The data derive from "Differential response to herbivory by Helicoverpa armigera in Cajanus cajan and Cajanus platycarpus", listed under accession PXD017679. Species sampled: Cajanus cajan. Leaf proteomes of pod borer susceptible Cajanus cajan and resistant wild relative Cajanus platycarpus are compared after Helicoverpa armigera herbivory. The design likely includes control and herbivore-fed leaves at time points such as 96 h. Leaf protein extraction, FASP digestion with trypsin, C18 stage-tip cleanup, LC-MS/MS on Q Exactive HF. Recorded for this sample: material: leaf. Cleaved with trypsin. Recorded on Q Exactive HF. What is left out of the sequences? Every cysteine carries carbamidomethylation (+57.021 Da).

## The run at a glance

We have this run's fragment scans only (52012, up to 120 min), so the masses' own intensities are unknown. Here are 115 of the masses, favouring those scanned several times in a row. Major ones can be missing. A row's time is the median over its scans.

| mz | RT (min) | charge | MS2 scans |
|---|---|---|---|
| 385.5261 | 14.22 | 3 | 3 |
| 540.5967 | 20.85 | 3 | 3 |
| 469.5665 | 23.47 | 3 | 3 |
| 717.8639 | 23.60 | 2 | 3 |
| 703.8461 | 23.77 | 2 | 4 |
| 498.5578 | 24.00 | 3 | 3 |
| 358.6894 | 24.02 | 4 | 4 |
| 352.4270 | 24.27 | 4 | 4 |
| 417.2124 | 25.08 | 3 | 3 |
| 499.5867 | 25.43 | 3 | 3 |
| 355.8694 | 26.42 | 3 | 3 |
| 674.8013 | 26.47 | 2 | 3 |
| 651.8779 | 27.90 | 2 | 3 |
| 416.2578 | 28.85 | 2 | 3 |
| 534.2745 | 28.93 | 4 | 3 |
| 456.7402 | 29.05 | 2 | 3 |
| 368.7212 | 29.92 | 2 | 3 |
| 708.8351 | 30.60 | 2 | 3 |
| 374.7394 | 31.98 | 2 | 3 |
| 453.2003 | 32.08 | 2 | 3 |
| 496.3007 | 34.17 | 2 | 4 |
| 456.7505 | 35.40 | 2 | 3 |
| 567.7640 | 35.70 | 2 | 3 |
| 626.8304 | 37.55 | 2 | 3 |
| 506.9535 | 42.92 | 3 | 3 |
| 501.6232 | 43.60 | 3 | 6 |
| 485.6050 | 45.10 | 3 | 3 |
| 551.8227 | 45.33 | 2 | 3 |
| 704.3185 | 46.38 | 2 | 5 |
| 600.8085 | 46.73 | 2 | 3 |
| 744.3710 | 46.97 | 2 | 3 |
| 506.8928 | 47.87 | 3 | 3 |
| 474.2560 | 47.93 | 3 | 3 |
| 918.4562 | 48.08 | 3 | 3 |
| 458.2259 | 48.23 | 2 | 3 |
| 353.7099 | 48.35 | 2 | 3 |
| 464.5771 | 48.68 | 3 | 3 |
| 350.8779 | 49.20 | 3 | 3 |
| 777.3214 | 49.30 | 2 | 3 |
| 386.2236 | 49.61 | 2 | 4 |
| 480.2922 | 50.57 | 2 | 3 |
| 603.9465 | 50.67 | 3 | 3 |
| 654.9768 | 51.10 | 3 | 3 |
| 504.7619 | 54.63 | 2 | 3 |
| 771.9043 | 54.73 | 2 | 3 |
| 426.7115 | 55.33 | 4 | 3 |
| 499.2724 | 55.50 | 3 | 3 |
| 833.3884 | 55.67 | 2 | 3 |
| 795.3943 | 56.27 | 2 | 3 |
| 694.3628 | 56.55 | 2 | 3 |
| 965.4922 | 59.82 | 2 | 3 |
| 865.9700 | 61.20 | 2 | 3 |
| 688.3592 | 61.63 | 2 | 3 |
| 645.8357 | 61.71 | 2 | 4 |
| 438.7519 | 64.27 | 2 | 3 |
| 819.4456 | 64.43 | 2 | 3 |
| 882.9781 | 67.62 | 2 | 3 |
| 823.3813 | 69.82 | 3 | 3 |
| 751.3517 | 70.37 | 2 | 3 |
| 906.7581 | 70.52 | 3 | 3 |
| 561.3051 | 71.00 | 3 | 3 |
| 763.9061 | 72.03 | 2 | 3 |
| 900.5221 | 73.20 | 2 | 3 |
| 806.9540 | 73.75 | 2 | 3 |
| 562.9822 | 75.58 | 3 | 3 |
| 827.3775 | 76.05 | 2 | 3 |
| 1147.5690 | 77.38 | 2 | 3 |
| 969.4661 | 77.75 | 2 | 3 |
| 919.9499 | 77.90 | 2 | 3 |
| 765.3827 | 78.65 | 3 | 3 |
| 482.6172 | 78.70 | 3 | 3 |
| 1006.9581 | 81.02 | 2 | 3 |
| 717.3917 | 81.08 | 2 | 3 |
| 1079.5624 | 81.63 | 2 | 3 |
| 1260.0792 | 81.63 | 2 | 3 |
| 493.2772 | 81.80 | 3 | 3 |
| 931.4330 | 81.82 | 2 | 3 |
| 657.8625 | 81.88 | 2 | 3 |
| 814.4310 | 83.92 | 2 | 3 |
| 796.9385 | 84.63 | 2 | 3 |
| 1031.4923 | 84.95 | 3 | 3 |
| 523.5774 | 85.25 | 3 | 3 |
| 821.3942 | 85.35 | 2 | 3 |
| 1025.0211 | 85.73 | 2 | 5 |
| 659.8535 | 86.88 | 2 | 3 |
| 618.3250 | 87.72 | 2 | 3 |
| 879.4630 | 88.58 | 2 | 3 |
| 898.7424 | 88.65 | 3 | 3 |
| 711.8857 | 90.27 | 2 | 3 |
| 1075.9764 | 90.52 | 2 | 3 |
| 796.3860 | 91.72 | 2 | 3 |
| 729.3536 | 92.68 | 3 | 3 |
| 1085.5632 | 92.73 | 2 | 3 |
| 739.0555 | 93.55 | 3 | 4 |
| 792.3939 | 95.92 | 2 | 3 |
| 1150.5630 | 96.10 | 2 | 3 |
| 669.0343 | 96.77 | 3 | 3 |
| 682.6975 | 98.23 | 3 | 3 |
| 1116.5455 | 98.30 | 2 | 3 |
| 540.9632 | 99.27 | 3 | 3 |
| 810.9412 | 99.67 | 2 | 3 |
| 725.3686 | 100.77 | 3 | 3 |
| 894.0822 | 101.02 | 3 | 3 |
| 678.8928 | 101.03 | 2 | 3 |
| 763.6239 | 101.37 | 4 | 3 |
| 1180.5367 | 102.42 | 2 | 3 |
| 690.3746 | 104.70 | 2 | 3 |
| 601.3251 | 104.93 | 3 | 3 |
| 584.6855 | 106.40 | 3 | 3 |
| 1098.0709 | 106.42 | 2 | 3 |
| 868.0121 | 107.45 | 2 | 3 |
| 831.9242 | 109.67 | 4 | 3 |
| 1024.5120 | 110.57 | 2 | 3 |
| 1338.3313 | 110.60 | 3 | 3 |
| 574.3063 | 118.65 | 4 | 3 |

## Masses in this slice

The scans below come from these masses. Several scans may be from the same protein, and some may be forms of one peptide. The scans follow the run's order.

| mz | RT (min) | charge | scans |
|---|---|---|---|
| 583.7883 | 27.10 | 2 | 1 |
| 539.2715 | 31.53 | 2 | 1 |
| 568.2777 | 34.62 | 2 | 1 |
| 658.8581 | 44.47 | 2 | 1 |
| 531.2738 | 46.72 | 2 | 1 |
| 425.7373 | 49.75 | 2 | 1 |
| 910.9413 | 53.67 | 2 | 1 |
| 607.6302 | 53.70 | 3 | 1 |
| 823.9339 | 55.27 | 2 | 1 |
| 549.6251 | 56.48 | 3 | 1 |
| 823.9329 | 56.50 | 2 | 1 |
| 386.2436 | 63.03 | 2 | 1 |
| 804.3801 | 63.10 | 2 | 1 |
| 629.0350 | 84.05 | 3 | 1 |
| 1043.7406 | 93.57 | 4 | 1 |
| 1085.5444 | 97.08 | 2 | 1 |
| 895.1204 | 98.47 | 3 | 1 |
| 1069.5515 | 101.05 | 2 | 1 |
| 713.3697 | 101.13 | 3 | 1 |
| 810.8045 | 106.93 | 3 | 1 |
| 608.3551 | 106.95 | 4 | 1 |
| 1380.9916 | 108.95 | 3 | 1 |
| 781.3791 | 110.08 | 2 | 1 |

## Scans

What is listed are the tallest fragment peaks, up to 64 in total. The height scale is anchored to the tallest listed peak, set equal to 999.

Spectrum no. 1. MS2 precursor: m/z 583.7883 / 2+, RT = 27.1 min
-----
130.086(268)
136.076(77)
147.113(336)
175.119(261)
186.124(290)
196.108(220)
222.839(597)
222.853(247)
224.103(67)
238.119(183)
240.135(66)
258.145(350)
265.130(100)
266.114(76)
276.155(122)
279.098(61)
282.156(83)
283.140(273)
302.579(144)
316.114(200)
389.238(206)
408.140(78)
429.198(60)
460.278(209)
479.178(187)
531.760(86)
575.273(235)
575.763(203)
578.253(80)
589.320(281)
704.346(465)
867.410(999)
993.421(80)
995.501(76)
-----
Top candidate: NGKYDEALEK [very strong]
Labelled peaks: 130.086 y1-NH3 | 136.076 imm(Y) | 147.113 y1 | 186.124 int. GK | 258.145 y2-H2O | 276.155 y2 | 279.098 int. YD | 282.156 b3-H2O | 283.140 b3-NH3 | 316.114 int. DEA | 389.238 y3 | 408.140 int. YDE | 429.198 int. DEAL | 460.278 y4 | 479.178 int. YDEA | 575.273 prec-NH3(2+) | 578.253 b5 | 589.320 y5 | 704.346 y6 | 867.410 y7 | 995.501 y8

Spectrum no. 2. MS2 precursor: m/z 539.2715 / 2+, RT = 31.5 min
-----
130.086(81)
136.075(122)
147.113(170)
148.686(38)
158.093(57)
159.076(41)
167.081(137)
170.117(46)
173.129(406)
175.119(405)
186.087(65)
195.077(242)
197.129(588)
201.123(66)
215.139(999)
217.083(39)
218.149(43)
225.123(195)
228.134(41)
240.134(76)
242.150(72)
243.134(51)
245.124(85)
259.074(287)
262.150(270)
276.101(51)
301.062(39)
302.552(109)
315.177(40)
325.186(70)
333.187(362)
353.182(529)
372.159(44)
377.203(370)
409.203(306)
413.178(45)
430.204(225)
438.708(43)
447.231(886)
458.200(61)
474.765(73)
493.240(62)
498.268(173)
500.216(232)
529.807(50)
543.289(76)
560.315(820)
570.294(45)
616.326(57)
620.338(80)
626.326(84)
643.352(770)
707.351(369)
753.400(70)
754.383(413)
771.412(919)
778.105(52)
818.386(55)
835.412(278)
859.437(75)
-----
Top candidate: EIQM(ox)LNASR [very strong]
Labelled peaks: 158.093 y1-NH3 | 159.076 int. AS | 175.119 y1 | 186.087 int. NA | 215.139 a2 | 225.123 b2-H2O | 228.134 int. LN | 242.150 int. IQ | 243.134 b2 | 245.124 y2-NH3 | 262.150 y2 | 276.101 int. QM(ox) | 315.177 y3-H2O | 333.187 y3 | 353.182 b3-H2O | 409.203 y7-H2O(2+) | 430.204 y4-NH3 | 447.231 y4 | 500.216 b4-H2O | 543.289 y5-NH3 | 560.315 y5 | 643.352 y6-CH4SO | 707.351 y6 | 771.412 y7-CH4SO | 818.386 y7-NH3 | 835.412 y7

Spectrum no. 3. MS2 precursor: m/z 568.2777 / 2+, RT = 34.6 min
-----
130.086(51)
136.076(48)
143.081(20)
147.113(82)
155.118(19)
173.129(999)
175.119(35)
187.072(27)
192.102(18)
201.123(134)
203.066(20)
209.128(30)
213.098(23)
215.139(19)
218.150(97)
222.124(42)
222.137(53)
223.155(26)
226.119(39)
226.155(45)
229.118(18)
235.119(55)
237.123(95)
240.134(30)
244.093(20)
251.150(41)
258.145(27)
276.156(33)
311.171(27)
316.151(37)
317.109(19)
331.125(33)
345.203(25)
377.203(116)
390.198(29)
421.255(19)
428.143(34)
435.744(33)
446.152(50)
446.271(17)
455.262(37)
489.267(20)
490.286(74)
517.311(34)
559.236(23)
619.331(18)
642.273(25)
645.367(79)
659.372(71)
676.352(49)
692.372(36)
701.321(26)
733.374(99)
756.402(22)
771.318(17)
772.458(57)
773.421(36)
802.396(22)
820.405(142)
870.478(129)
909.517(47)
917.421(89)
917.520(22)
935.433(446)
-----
Top candidate: SIDSGGELTEK [very strong]
Labelled peaks: 130.086 y1-NH3 | 147.113 y1 | 173.129 a2 | 187.072 int. GE | 201.123 b2 | 203.066 int. DS | 215.139 int. LT | 229.118 int. ID | 244.093 int. GGE | 258.145 y2-H2O | 276.156 y2 | 316.151 b3 | 317.109 int. DSGG | 331.125 int. SGGE | 377.203 y3 | 490.286 y4 | 619.331 y5 | 676.352 y6 | 733.374 y7 | 802.396 y8-H2O | 820.405 y8 | 917.421 y9-H2O | 935.433 y9
Further peaks fit a co-eluting peptide: TYPQQAGTIR/2 at m/z 567.80, with 175.119 y1 | 446.271 y4 | 517.311 y5 | 645.367 y6 | 870.478 y8

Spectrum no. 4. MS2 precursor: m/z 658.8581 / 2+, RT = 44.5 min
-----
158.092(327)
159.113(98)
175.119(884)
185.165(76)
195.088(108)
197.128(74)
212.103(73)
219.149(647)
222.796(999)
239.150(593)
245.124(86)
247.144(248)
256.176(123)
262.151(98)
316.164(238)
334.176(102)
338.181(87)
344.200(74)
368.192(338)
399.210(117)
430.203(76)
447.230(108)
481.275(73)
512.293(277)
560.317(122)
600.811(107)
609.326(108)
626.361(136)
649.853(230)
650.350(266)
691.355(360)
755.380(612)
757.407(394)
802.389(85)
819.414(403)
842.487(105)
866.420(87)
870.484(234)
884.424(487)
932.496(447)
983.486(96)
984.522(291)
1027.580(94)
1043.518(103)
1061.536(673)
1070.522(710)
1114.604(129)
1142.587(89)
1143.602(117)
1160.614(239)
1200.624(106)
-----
Against scan 2, this peptide measures about 239.17 Da heavier. Shared peaks include that scan's y1, y2, y4 and y5.
Top candidate: VREIQMLNASR [very strong]
Labelled peaks: 158.092 y1-NH3 | 175.119 y1 | 239.150 b2-NH3 | 245.124 y2-NH3 | 256.176 b2 | 262.151 y2 | 316.164 y3-NH3 | 368.192 b3-NH3 | 430.203 y4-NH3 | 447.230 y4 | 481.275 b4-NH3 | 560.317 y5 | 600.811 y10-NH3(2+) | 609.326 y10(2+) | 626.361 b5 | 649.853 prec-H2O(2+) | 650.350 prec-NH3(2+) | 691.355 y6 | 757.407 b6 | 802.389 y7-NH3 | 819.414 y7 | 842.487 a7 | 870.484 b7 | 932.496 y8 | 984.522 b8 | 1061.536 y9 | 1114.604 a10 | 1142.587 b10 | 1200.624 y10-NH3

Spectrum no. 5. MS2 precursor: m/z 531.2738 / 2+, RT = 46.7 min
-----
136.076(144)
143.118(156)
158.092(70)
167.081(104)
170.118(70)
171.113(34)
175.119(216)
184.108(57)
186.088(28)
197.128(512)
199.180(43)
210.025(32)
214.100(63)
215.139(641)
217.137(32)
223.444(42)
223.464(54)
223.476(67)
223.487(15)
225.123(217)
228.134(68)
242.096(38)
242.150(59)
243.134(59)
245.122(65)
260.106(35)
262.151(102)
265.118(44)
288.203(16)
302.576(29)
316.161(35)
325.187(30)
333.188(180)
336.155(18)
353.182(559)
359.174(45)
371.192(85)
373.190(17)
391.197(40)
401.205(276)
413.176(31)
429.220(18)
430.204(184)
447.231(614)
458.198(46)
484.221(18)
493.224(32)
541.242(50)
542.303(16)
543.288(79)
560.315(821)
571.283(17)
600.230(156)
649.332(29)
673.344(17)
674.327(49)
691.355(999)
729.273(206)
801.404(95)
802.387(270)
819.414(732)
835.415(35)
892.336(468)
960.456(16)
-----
Relative to scan 2, the neutral mass is about 16.00 Da lighter. Shared peaks include that scan's b2, y1, y2, y3, y4 and y5. Shifted by that mass: scan 2's y6 to 691.355, y7 to 819.414.
Top candidate: EIQMLNASR [very strong]
Labelled peaks: 158.092 y1-NH3 | 175.119 y1 | 186.088 int. NA | 215.139 a2 | 225.123 b2-H2O | 228.134 int. LN | 242.150 int. IQ | 243.134 b2 | 245.122 y2-NH3 | 260.106 int. QM | 262.151 y2 | 316.161 y3-NH3 | 333.188 y3 | 353.182 b3-H2O | 359.174 int. MLN | 371.192 b3 | 373.190 int. IQM | 401.205 y7-H2O(2+) | 429.220 y4-H2O | 430.204 y4-NH3 | 447.231 y4 | 484.221 b4-H2O | 542.303 y5-H2O | 543.288 y5-NH3 | 560.315 y5 | 673.344 y6-H2O | 674.327 y6-NH3 | 691.355 y6 | 801.404 y7-H2O | 802.387 y7-NH3 | 819.414 y7

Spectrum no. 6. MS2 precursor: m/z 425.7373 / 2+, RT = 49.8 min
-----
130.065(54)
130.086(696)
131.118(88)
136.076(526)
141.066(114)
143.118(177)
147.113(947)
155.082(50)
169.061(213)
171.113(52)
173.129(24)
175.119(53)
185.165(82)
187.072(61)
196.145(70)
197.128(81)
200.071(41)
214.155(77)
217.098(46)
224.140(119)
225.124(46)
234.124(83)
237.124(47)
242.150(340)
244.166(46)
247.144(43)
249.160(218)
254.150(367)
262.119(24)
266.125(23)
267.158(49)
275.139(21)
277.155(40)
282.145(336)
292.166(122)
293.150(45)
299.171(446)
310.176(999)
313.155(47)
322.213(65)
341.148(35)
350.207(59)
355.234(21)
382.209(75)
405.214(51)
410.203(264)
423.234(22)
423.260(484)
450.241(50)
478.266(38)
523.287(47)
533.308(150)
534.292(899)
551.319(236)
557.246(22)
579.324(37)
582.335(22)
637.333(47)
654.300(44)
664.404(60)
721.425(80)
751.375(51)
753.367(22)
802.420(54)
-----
Top candidate: EGLQLYK [very strong]
Labelled peaks: 130.086 y1-NH3 | 136.076 imm(Y) | 143.118 int. GL-CO | 147.113 y1 | 169.061 b2-H2O | 171.113 int. GL | 187.072 b2 | 214.155 int. LQ-CO | 242.150 int. LQ | 249.160 int. LY-CO | 277.155 int. LY | 282.145 b3-H2O | 292.166 y2-H2O | 293.150 y2-NH3 | 299.171 int. GLQ | 310.176 y2 | 355.234 int. LQL | 405.214 int. QLY | 410.203 b4-H2O | 423.260 y3 | 523.287 b5-H2O | 533.308 y4-H2O | 534.292 y4-NH3 | 551.319 y4 | 664.404 y5 | 721.425 y6

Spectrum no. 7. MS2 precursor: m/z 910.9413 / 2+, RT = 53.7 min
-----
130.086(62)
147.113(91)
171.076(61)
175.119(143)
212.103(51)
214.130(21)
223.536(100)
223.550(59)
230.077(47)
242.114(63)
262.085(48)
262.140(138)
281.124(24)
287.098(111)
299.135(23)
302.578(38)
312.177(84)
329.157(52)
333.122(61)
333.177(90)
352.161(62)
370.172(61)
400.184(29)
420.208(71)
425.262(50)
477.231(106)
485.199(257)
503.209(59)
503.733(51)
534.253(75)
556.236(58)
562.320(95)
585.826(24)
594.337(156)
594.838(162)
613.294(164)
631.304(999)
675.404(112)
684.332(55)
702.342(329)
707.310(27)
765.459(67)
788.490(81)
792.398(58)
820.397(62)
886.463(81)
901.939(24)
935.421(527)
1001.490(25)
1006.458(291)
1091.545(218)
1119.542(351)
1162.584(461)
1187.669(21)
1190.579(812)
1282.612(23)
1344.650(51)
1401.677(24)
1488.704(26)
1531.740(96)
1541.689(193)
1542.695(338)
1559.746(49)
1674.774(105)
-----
Top candidate: GRDGGTYIDAIAPGGSADK [very strong]
Labelled peaks: 130.086 y1-NH3 | 147.113 y1 | 212.103 int. PGG | 214.130 b2 | 230.077 int. DGG | 262.140 y2 | 299.135 int. PGGS | 329.157 b3 | 333.177 y3 | 370.172 int. PGGSA | 420.208 y4 | 477.231 y5 | 485.199 int. PGGSAD | 503.733 b10(2+) | 534.253 y6 | 613.294 y7-H2O | 631.304 y7 | 684.332 y8-H2O | 702.342 y8 | 707.310 b7 | 792.398 a8 | 820.397 b8 | 886.463 y10 | 901.939 prec-H2O(2+) | 935.421 b9 | 1001.490 y11 | 1006.458 b10 | 1091.545 a11 | 1119.542 b11 | 1162.584 a12 | 1190.579 b12 | 1344.650 b14 | 1401.677 b15 | 1488.704 b16 | 1531.740 a17 | 1559.746 b17 | 1674.774 b18

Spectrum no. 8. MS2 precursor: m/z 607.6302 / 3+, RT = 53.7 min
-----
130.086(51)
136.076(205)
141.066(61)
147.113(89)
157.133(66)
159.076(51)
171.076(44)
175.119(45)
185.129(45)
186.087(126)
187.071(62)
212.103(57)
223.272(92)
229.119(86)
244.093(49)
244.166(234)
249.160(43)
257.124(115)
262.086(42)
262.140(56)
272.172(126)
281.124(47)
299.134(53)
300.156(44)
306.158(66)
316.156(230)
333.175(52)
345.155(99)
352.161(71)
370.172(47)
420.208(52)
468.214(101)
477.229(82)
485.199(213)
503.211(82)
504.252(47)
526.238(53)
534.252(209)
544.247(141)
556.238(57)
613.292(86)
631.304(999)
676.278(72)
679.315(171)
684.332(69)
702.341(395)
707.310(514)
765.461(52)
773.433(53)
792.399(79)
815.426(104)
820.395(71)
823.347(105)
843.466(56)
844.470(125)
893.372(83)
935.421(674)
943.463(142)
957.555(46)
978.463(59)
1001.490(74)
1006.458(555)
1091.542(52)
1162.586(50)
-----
The same neutral mass as scan 7, in a different charge state and at about the same time. Shared peaks include scan 7's y2, y3, y4, y5, y6, y7, y8 and y11.
Top candidate: GRDGGTYIDAIAPGGSADK [very strong]
Labelled peaks: 130.086 y1-NH3 | 136.076 imm(Y) | 141.066 int. GT-H2O | 147.113 y1 | 157.133 int. AI-CO | 159.076 int. GT | 185.129 int. AI | 187.071 int. DA | 212.103 int. PGG | 229.119 int. ID | 262.140 y2 | 299.134 int. PGGS | 300.156 int. IDA | 316.156 y7(2+) | 333.175 y3 | 345.155 b7-H2O(2+) | 370.172 int. PGGSA | 420.208 y4 | 468.214 b9(2+) | 477.229 y5 | 485.199 int. PGGSAD | 526.238 b6-H2O | 534.252 y6 | 544.247 b6 | 613.292 y7-H2O | 631.304 y7 | 679.315 a7 | 684.332 y8-H2O | 702.341 y8 | 707.310 b7 | 792.399 a8 | 815.426 y9 | 820.395 b8 | 935.421 b9 | 978.463 a10 | 1001.490 y11 | 1006.458 b10

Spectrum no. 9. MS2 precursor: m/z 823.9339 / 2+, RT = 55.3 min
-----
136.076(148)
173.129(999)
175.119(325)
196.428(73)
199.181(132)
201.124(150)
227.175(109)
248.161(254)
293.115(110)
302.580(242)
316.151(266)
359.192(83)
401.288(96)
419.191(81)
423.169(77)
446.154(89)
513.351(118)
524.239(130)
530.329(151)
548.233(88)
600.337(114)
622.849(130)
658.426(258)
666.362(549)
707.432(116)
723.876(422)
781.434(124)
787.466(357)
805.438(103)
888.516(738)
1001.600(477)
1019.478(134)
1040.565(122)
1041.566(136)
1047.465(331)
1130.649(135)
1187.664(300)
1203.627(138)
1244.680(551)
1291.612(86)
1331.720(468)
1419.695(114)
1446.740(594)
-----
Against scan 3, the neutral mass is about 511.31 Da heavier. Recurring here: scan 3's b2 and b3. Shifted by that mass: that scan's y1 to 658.426 (y5 here), y2 to 787.466 (y6 here), y3 to 888.516 (y7 here), y4 to 1001.600 (y8 here), y5 to 1130.649 (y9 here).
Top candidate: SIDSGGELTEKEIIR [very strong]
Labelled peaks: 173.129 a2 | 175.119 y1 | 199.181 int. II-CO | 201.124 b2 | 227.175 int. II | 316.151 b3 | 359.192 int. TEK | 401.288 y3 | 530.329 y4 | 622.849 y11(2+) | 658.426 y5 | 666.362 y12(2+) | 723.876 y13(2+) | 787.466 y6 | 888.516 y7 | 1001.600 y8 | 1130.649 y9 | 1187.664 y10 | 1244.680 y11 | 1331.720 y12 | 1446.740 y13

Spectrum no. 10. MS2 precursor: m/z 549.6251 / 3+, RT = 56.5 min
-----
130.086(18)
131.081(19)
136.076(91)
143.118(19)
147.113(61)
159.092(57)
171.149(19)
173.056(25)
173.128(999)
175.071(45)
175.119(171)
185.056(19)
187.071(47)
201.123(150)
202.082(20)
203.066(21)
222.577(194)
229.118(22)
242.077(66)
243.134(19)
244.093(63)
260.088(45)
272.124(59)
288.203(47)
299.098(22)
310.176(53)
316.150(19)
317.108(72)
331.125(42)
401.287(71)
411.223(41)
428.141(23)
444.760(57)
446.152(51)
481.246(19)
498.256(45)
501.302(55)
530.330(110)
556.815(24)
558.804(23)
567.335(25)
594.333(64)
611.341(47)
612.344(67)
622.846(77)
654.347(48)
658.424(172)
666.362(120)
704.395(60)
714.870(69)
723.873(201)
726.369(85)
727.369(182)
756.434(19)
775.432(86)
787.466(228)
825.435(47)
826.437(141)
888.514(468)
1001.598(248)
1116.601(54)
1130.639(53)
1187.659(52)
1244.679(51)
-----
Same neutral mass as scan 9, at another charge. Recurring here: that scan's y7, y8, y9, y10, y11, y11(2+), y12(2+) and y13(2+).
Top candidate: SIDSGGELTEKEIIR [very strong]
Labelled peaks: 173.128 a2 | 175.071 int. DS-CO | 175.119 y1 | 185.056 int. DS-H2O | 187.071 int. GE | 201.123 b2 | 202.082 int. SGG | 203.066 int. DS | 229.118 int. ID | 242.077 int. DSG-H2O | 243.134 int. EL | 244.093 int. GGE | 260.088 int. DSG | 288.203 y2 | 316.150 b3 | 317.108 int. DSGG | 331.125 int. SGGE | 401.287 y3 | 444.760 y7(2+) | 501.302 y8(2+) | 530.330 y4 | 556.815 y9-H2O(2+) | 594.333 y10(2+) | 622.846 y11(2+) | 658.424 y5 | 666.362 y12(2+) | 714.870 y13-H2O(2+) | 723.873 y13(2+) | 787.466 y6 | 888.514 y7 | 1001.598 y8 | 1130.639 y9 | 1187.659 y10 | 1244.679 y11

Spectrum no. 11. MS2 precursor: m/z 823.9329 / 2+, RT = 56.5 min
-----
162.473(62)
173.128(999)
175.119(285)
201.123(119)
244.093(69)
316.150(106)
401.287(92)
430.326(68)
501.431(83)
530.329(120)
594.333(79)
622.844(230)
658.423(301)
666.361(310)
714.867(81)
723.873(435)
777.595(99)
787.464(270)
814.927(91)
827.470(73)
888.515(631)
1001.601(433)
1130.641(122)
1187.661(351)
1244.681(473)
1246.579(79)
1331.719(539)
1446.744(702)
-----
The same precursor as scan 9. The peaks in common include that scan's y9, y10, y11, y11(2+), y12, y12(2+), y13 and y13(2+).
Top candidate: SIDSGGELTEKEIIR [very strong]
Labelled peaks: 173.128 a2 | 175.119 y1 | 201.123 b2 | 244.093 int. GGE | 316.150 b3 | 401.287 y3 | 530.329 y4 | 594.333 y10(2+) | 622.844 y11(2+) | 658.423 y5 | 666.361 y12(2+) | 714.867 y13-H2O(2+) | 723.873 y13(2+) | 787.464 y6 | 814.927 prec-H2O(2+) | 888.515 y7 | 1001.601 y8 | 1130.641 y9 | 1187.661 y10 | 1244.681 y11 | 1246.579 b12 | 1331.719 y12 | 1446.744 y13

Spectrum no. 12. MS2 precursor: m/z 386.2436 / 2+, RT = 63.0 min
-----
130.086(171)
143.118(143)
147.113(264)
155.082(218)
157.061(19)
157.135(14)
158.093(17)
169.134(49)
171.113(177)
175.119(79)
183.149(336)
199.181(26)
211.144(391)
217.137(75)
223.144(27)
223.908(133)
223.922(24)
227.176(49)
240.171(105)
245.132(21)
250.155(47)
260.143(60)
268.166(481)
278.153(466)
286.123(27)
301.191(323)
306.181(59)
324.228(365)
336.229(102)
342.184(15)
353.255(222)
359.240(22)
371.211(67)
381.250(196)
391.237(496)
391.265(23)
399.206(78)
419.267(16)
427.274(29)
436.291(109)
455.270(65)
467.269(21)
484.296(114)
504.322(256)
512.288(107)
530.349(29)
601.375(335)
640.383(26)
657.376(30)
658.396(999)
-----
Top candidate: IGPLLMK [very strong]
Labelled peaks: 130.086 y1-NH3 | 143.118 a2 | 147.113 y1 | 155.082 int. GP | 171.113 b2 | 183.149 int. PL-CO | 199.181 int. LL-CO | 211.144 int. PL | 217.137 int. LM-CO | 227.176 int. LL | 240.171 a3 | 245.132 int. LM | 250.155 b3-H2O | 260.143 y2-H2O | 268.166 b3 | 278.153 y2 | 301.191 y5(2+) | 324.228 int. PLL | 353.255 a4 | 381.250 b4 | 391.237 y3 | 455.270 int. PLLM | 504.322 y4 | 601.375 y5 | 658.396 y6

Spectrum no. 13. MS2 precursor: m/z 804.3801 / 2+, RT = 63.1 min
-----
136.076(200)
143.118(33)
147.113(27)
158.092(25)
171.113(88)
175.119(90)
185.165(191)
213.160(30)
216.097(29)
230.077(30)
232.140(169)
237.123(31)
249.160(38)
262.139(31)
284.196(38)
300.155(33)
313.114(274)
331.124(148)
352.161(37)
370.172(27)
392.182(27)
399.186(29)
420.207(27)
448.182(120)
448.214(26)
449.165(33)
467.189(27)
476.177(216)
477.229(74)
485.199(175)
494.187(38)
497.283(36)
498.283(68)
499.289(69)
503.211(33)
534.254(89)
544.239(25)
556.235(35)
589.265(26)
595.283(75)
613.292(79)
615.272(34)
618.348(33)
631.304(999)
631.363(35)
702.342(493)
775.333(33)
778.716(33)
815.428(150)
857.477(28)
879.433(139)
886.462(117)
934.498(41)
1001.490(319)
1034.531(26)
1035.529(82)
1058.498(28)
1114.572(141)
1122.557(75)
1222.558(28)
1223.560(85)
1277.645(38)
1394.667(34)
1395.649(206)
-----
Against scan 7, this peptide measures about 213.12 Da lighter. The peaks in common include that scan's y2, y4, y5, y6, y7, y8, y10 and y11. Moved by the same mass: scan 7's b7 to 494.187 (b5 here).
Top candidate: DGGTYIDAIAPGGSADK [very strong]
Labelled peaks: 136.076 imm(Y) | 147.113 y1 | 216.097 int. GGT | 230.077 b3 | 262.139 y2 | 300.155 int. IDA | 313.114 b4-H2O | 331.124 b4 | 370.172 int. PGGSA | 392.182 int. YID | 420.207 y4 | 476.177 b5-H2O | 477.229 y5 | 485.199 int. PGGSAD | 494.187 b5 | 534.254 y6 | 589.265 b6-H2O | 613.292 y7-H2O | 631.304 y7 | 702.342 y8 | 815.428 y9 | 886.462 y10 | 1001.490 y11 | 1114.572 y12 | 1277.645 y13

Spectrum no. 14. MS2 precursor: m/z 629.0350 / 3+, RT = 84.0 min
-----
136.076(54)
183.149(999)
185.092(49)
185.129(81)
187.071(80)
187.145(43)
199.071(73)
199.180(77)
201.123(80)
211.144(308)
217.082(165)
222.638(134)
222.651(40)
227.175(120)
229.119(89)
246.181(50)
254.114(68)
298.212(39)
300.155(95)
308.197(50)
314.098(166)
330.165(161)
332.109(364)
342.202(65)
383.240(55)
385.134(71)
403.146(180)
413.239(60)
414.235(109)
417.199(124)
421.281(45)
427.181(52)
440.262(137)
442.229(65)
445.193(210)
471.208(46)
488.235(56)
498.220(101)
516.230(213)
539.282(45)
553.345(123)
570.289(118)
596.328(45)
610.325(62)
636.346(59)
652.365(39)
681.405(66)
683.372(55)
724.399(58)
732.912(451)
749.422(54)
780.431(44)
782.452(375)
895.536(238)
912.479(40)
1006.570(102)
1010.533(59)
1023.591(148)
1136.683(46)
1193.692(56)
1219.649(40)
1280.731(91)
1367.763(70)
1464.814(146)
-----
Top candidate: unknown

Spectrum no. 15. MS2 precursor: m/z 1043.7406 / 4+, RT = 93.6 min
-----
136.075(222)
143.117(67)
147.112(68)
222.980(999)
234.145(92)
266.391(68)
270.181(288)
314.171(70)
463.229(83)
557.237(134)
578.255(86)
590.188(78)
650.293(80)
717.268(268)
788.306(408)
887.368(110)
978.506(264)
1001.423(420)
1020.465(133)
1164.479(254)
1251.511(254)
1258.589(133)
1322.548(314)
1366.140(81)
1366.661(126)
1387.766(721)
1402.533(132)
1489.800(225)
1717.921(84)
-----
Top candidate: NGKYDEALEKFESILGSKPEPEEASVASYNVACCYSK via the M+2 peak [strong]
Labelled peaks: 136.075 imm(Y) | 147.112 y1 | 234.145 y2 | 314.171 int. EAL | 463.229 b4 | 557.237 y4 | 578.255 b5 | 717.268 y5 | 788.306 y6 | 887.368 y7 | 1001.423 y8 | 1020.465 b9 | 1164.479 y9 | 1251.511 y10 | 1258.589 b34(3+) | 1322.548 y11 | 1366.661 b25-NH3(2+)

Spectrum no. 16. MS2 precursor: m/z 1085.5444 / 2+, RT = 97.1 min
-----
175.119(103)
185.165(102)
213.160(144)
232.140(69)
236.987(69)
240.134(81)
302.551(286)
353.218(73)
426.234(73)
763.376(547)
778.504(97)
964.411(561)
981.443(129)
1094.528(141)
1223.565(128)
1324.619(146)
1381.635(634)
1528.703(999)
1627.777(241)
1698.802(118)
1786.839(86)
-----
Top candidate: VLATSAVFGTEIW(diox)PAAEYGR [strong]
Labelled peaks: 175.119 y1 | 185.165 a2 | 213.160 b2 | 232.140 y2 | 240.134 int. PAA | 763.376 y7 | 964.411 y8-NH3 | 981.443 y8 | 1094.528 y9 | 1223.565 y10 | 1324.619 y11 | 1381.635 y12 | 1528.703 y13 | 1627.777 y14 | 1698.802 y15

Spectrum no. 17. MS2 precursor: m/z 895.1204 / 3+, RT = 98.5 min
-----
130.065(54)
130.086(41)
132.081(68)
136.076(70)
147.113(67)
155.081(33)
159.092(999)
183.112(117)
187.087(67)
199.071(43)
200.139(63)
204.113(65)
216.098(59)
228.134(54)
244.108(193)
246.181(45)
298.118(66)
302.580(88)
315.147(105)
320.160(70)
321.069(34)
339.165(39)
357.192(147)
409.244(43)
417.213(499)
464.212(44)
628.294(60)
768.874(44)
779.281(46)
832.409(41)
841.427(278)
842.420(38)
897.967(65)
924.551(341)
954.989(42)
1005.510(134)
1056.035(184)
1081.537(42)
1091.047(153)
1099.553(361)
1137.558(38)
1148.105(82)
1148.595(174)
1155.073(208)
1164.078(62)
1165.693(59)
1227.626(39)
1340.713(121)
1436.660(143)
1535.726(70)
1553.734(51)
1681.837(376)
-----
Top candidate: unknown

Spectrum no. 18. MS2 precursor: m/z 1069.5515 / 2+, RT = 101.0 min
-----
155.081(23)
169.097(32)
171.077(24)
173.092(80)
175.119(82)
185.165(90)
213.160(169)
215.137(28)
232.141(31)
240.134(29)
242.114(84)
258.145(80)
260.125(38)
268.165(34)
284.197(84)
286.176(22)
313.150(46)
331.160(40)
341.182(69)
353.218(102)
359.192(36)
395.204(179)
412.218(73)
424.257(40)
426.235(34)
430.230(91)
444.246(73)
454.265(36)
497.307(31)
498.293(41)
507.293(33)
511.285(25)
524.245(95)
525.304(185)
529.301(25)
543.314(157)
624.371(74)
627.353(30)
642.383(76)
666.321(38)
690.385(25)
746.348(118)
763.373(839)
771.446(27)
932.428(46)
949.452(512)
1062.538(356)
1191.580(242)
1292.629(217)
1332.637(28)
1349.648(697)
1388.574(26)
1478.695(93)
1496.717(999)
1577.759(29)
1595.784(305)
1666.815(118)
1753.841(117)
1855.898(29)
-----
Compared with scan 16, the neutral mass is about 31.99 Da lighter. Shared peaks include that scan's b2, y1, y2 and y7. Shifted by that mass: that scan's y8 to 949.452, y9 to 1062.538, y10 to 1191.580, y11 to 1292.629, y12 to 1349.648.
Top candidate: VLATSAVFGTEIWPAAEYGR [very strong]
Labelled peaks: 155.081 int. AT-H2O | 169.097 int. PA | 173.092 int. AT | 175.119 y1 | 185.165 a2 | 213.160 b2 | 232.141 y2 | 240.134 int. PAA | 242.114 int. ATS-H2O | 258.145 int. SAV | 260.125 int. ATS | 268.165 int. LAT-H2O | 284.197 b3 | 286.176 int. LAT | 331.160 int. ATSA | 359.192 int. TSAV | 395.204 y3 | 454.265 b5-H2O | 524.245 y4 | 525.304 b6-H2O | 543.314 b6 | 624.371 b7-H2O | 642.383 b7 | 666.321 y6 | 746.348 y7-NH3 | 763.373 y7 | 771.446 b8-H2O | 932.428 y8-NH3 | 949.452 y8 | 1062.538 y9 | 1191.580 y10 | 1292.629 y11 | 1349.648 y12 | 1478.695 y13-H2O | 1496.717 y13 | 1595.784 y14 | 1666.815 y15 | 1753.841 y16

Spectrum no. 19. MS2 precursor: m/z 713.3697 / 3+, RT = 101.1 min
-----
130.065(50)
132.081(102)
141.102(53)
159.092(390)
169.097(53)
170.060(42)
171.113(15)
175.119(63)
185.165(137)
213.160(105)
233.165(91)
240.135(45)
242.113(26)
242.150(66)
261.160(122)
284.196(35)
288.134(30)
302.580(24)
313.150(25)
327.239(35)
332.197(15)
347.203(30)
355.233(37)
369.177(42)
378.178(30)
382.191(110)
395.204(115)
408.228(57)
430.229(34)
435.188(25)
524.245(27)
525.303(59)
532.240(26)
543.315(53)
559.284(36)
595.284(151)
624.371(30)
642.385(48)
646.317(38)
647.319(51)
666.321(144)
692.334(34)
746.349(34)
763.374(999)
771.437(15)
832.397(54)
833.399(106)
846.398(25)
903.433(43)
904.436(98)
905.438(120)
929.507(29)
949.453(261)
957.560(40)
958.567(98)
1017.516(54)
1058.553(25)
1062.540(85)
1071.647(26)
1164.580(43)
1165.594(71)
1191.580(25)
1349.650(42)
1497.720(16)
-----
Same neutral mass as scan 18, in a different charge state and at about the same time. Shared peaks include that scan's y3, y4, y6, y7, y8, y9, y10 and y12.
Top candidate: VLATSAVFGTEIWPAAEYGR [very strong]
Labelled peaks: 141.102 int. PA-CO | 159.092 imm(W) | 169.097 int. PA | 171.113 int. AV | 175.119 y1 | 185.165 a2 | 213.160 b2 | 240.135 int. PAA | 284.196 b3 | 369.177 int. PAAE | 378.178 y3-NH3 | 382.191 y7(2+) | 395.204 y3 | 435.188 int. FGTE | 524.245 y4 | 525.303 b6-H2O | 532.240 int. PAAEY | 543.315 b6 | 595.284 y5 | 624.371 b7-H2O | 642.385 b7 | 666.321 y6 | 746.349 y7-NH3 | 763.374 y7 | 771.437 b8-H2O | 929.507 b10-H2O | 949.453 y8 | 1058.553 b11-H2O | 1062.540 y9 | 1191.580 y10 | 1349.650 y12

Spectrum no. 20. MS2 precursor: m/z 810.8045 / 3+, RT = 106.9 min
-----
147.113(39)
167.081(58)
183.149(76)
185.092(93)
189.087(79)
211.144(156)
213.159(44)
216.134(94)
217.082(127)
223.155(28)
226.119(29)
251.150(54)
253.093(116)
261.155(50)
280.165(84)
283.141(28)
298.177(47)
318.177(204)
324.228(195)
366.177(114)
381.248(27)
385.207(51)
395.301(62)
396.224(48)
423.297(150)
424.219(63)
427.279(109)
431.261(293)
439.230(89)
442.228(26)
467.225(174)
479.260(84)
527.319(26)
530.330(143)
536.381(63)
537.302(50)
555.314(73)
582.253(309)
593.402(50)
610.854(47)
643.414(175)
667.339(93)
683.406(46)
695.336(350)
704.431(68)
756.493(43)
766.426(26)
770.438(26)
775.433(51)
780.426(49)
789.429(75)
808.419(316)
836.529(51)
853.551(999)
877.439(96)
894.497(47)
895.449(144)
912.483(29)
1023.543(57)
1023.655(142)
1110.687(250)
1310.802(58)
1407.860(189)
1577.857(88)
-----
Top candidate: SELHDLLSKPSLSGIPLLVLGNK [very strong]
Labelled peaks: 147.113 y1 | 167.081 int. PS-H2O | 183.149 int. IP-CO | 185.092 int. PS | 189.087 a2 | 211.144 int. IP | 213.159 int. LV | 216.134 y4(2+) | 217.082 b2 | 223.155 int. LH-CO | 251.150 int. LH | 253.093 int. HD | 261.155 y2 | 280.165 int. PSL-H2O | 298.177 int. PSL | 318.177 y3 | 324.228 int. IPL | 366.177 int. LHD | 381.248 int. GIPL | 385.207 int. PSLS | 423.297 int. PLLV | 427.279 y8(2+) | 431.261 y4 | 439.230 a4 | 442.228 int. PSLSG | 467.225 b4 | 479.260 int. LHDL | 530.330 y5 | 536.381 int. PLLVL | 555.314 int. PSLSGI | 582.253 b5 | 593.402 int. PLLVLG | 643.414 y6 | 667.339 a6 | 695.336 b6 | 704.431 y14(2+) | 756.493 y7 | 780.426 b15-H2O(2+) | 789.429 b15(2+) | 808.419 b7 | 836.529 y8-NH3 | 853.551 y8 | 877.439 b8-H2O | 894.497 b17(2+) | 895.449 b8 | 1023.543 b9 | 1023.655 y10 | 1110.687 y11 | 1310.802 y13 | 1407.860 y14 | 1577.857 b15

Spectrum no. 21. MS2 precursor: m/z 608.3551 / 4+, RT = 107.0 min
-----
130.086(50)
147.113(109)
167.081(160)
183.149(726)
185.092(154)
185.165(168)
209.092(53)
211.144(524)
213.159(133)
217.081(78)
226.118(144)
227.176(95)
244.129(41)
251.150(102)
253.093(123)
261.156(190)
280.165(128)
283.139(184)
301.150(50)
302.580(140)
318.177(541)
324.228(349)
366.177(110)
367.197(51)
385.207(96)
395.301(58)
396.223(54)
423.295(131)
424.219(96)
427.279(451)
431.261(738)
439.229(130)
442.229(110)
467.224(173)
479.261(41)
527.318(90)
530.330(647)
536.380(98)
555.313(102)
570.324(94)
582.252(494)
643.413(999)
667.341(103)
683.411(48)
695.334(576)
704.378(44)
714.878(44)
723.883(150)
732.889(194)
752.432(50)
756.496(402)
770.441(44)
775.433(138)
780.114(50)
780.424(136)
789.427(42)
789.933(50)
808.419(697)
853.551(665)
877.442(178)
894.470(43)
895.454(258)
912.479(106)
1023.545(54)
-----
The same neutral mass as scan 20, in a different charge state and at about the same time. Recurring here: scan 20's y2, y3, y4, y5, y6, y7, y8 and y8(2+).
Top candidate: SELHDLLSKPSLSGIPLLVLGNK [very strong]
Labelled peaks: 130.086 y1-NH3 | 147.113 y1 | 167.081 int. PS-H2O | 183.149 int. IP-CO | 185.092 int. PS | 185.165 int. LV-CO | 211.144 int. IP | 213.159 int. LV | 217.081 b2 | 227.176 int. LL | 244.129 y2-NH3 | 251.150 int. LH | 253.093 int. HD | 261.156 y2 | 301.150 y3-NH3 | 318.177 y3 | 324.228 int. IPL | 366.177 int. LHD | 385.207 int. PSLS | 423.295 int. PLLV | 427.279 y8(2+) | 431.261 y4 | 439.229 b8-H2O(2+) | 442.229 int. PSLSG | 467.224 b4 | 479.261 int. LHDL | 530.330 y5 | 536.380 int. PLLVL | 555.313 int. PSLSGI | 582.252 b5 | 643.413 y6 | 667.341 a6 | 695.334 b6 | 704.378 b13(2+) | 723.883 b14-H2O(2+) | 732.889 b14(2+) | 756.496 y7 | 780.424 b15-H2O(2+) | 789.427 b15(2+) | 789.933 b15(2+)+i | 808.419 b7 | 853.551 y8 | 877.442 b8-H2O | 895.454 b8 | 1023.545 b9

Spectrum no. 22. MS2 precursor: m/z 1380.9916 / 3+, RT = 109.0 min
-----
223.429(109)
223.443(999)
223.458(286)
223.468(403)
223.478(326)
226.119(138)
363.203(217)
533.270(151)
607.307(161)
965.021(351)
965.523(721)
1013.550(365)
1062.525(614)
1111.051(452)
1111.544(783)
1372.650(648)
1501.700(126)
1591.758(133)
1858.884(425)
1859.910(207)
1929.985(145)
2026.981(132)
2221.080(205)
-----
Top candidate: no peptide assigned

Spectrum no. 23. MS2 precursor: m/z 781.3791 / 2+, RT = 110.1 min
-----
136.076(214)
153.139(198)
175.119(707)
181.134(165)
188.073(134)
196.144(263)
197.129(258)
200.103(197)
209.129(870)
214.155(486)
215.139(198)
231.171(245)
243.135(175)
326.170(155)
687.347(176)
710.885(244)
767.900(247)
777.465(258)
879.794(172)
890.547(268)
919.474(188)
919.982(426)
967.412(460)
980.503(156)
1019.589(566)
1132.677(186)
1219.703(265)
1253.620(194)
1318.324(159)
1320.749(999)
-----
Top candidate: none found

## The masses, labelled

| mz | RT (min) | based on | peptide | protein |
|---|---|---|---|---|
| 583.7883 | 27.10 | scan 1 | NGKYDEALEK | PDZ domain-containing protein (A0A151UC28) |
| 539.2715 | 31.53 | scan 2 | EIQM(ox)LNASR | PDZ domain-containing protein (A0A151UC28) |
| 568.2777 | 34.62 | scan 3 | SIDSGGELTEK | PDZ domain-containing protein (A0A151UC28) |
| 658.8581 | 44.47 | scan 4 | VREIQMLNASR | PDZ domain-containing protein (A0A151UC28) |
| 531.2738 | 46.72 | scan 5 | EIQMLNASR | PDZ domain-containing protein (A0A151UC28) |
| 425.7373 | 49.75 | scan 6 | EGLQLYK | PDZ domain-containing protein (A0A151UC28) |
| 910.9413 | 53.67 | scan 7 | GRDGGTYIDAIAPGGSADK | PDZ domain-containing protein (A0A151UC28) |
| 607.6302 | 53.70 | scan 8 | GRDGGTYIDAIAPGGSADK | PDZ domain-containing protein (A0A151UC28) |
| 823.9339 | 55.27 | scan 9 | SIDSGGELTEKEIIR | PDZ domain-containing protein (A0A151UC28) |
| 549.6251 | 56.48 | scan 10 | SIDSGGELTEKEIIR | PDZ domain-containing protein (A0A151UC28) |
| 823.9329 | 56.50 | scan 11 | SIDSGGELTEKEIIR | PDZ domain-containing protein (A0A151UC28) |
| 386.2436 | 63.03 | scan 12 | IGPLLMK | PDZ domain-containing protein (A0A151UC28) |
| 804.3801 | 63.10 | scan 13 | DGGTYIDAIAPGGSADK | PDZ domain-containing protein (A0A151UC28) |
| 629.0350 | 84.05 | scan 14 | not assigned | - |
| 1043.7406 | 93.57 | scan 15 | NGKYDEALEKFESILGSKPEPEEASVASYNVACCYSK via the M+2 peak | PDZ domain-containing protein (A0A151UC28) |
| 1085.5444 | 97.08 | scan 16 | VLATSAVFGTEIW(diox)PAAEYGR | PDZ domain-containing protein (A0A151UC28) |
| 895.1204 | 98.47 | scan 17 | not assigned | - |
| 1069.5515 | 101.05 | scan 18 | VLATSAVFGTEIWPAAEYGR | PDZ domain-containing protein (A0A151UC28) |
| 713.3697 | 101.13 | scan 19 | VLATSAVFGTEIWPAAEYGR | PDZ domain-containing protein (A0A151UC28) |
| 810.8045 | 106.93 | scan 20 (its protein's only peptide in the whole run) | SELHDLLSKPSLSGIPLLVLGNK | ADP-ribosylation factor-like protein 8A (A0A151SC69) (rests on one peptide) |
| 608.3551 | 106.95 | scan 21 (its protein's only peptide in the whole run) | SELHDLLSKPSLSGIPLLVLGNK | ADP-ribosylation factor-like protein 8A (A0A151SC69) (rests on one peptide) |
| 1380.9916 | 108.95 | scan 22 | not assigned | - |
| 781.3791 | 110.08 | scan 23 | not assigned | - |

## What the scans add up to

- Scans 1, 2, 3, 4, 5, 6, 7, 8, 9, 10, 11, 12, 13, 15, 16, 18 and 19: 11 peptides of PDZ domain-containing protein (KK1_021095, A0A151UC28). These scans cover residues 105-123, 133-152, 161-167, 175-189, 201-211 and 225-268 of its 337 residues.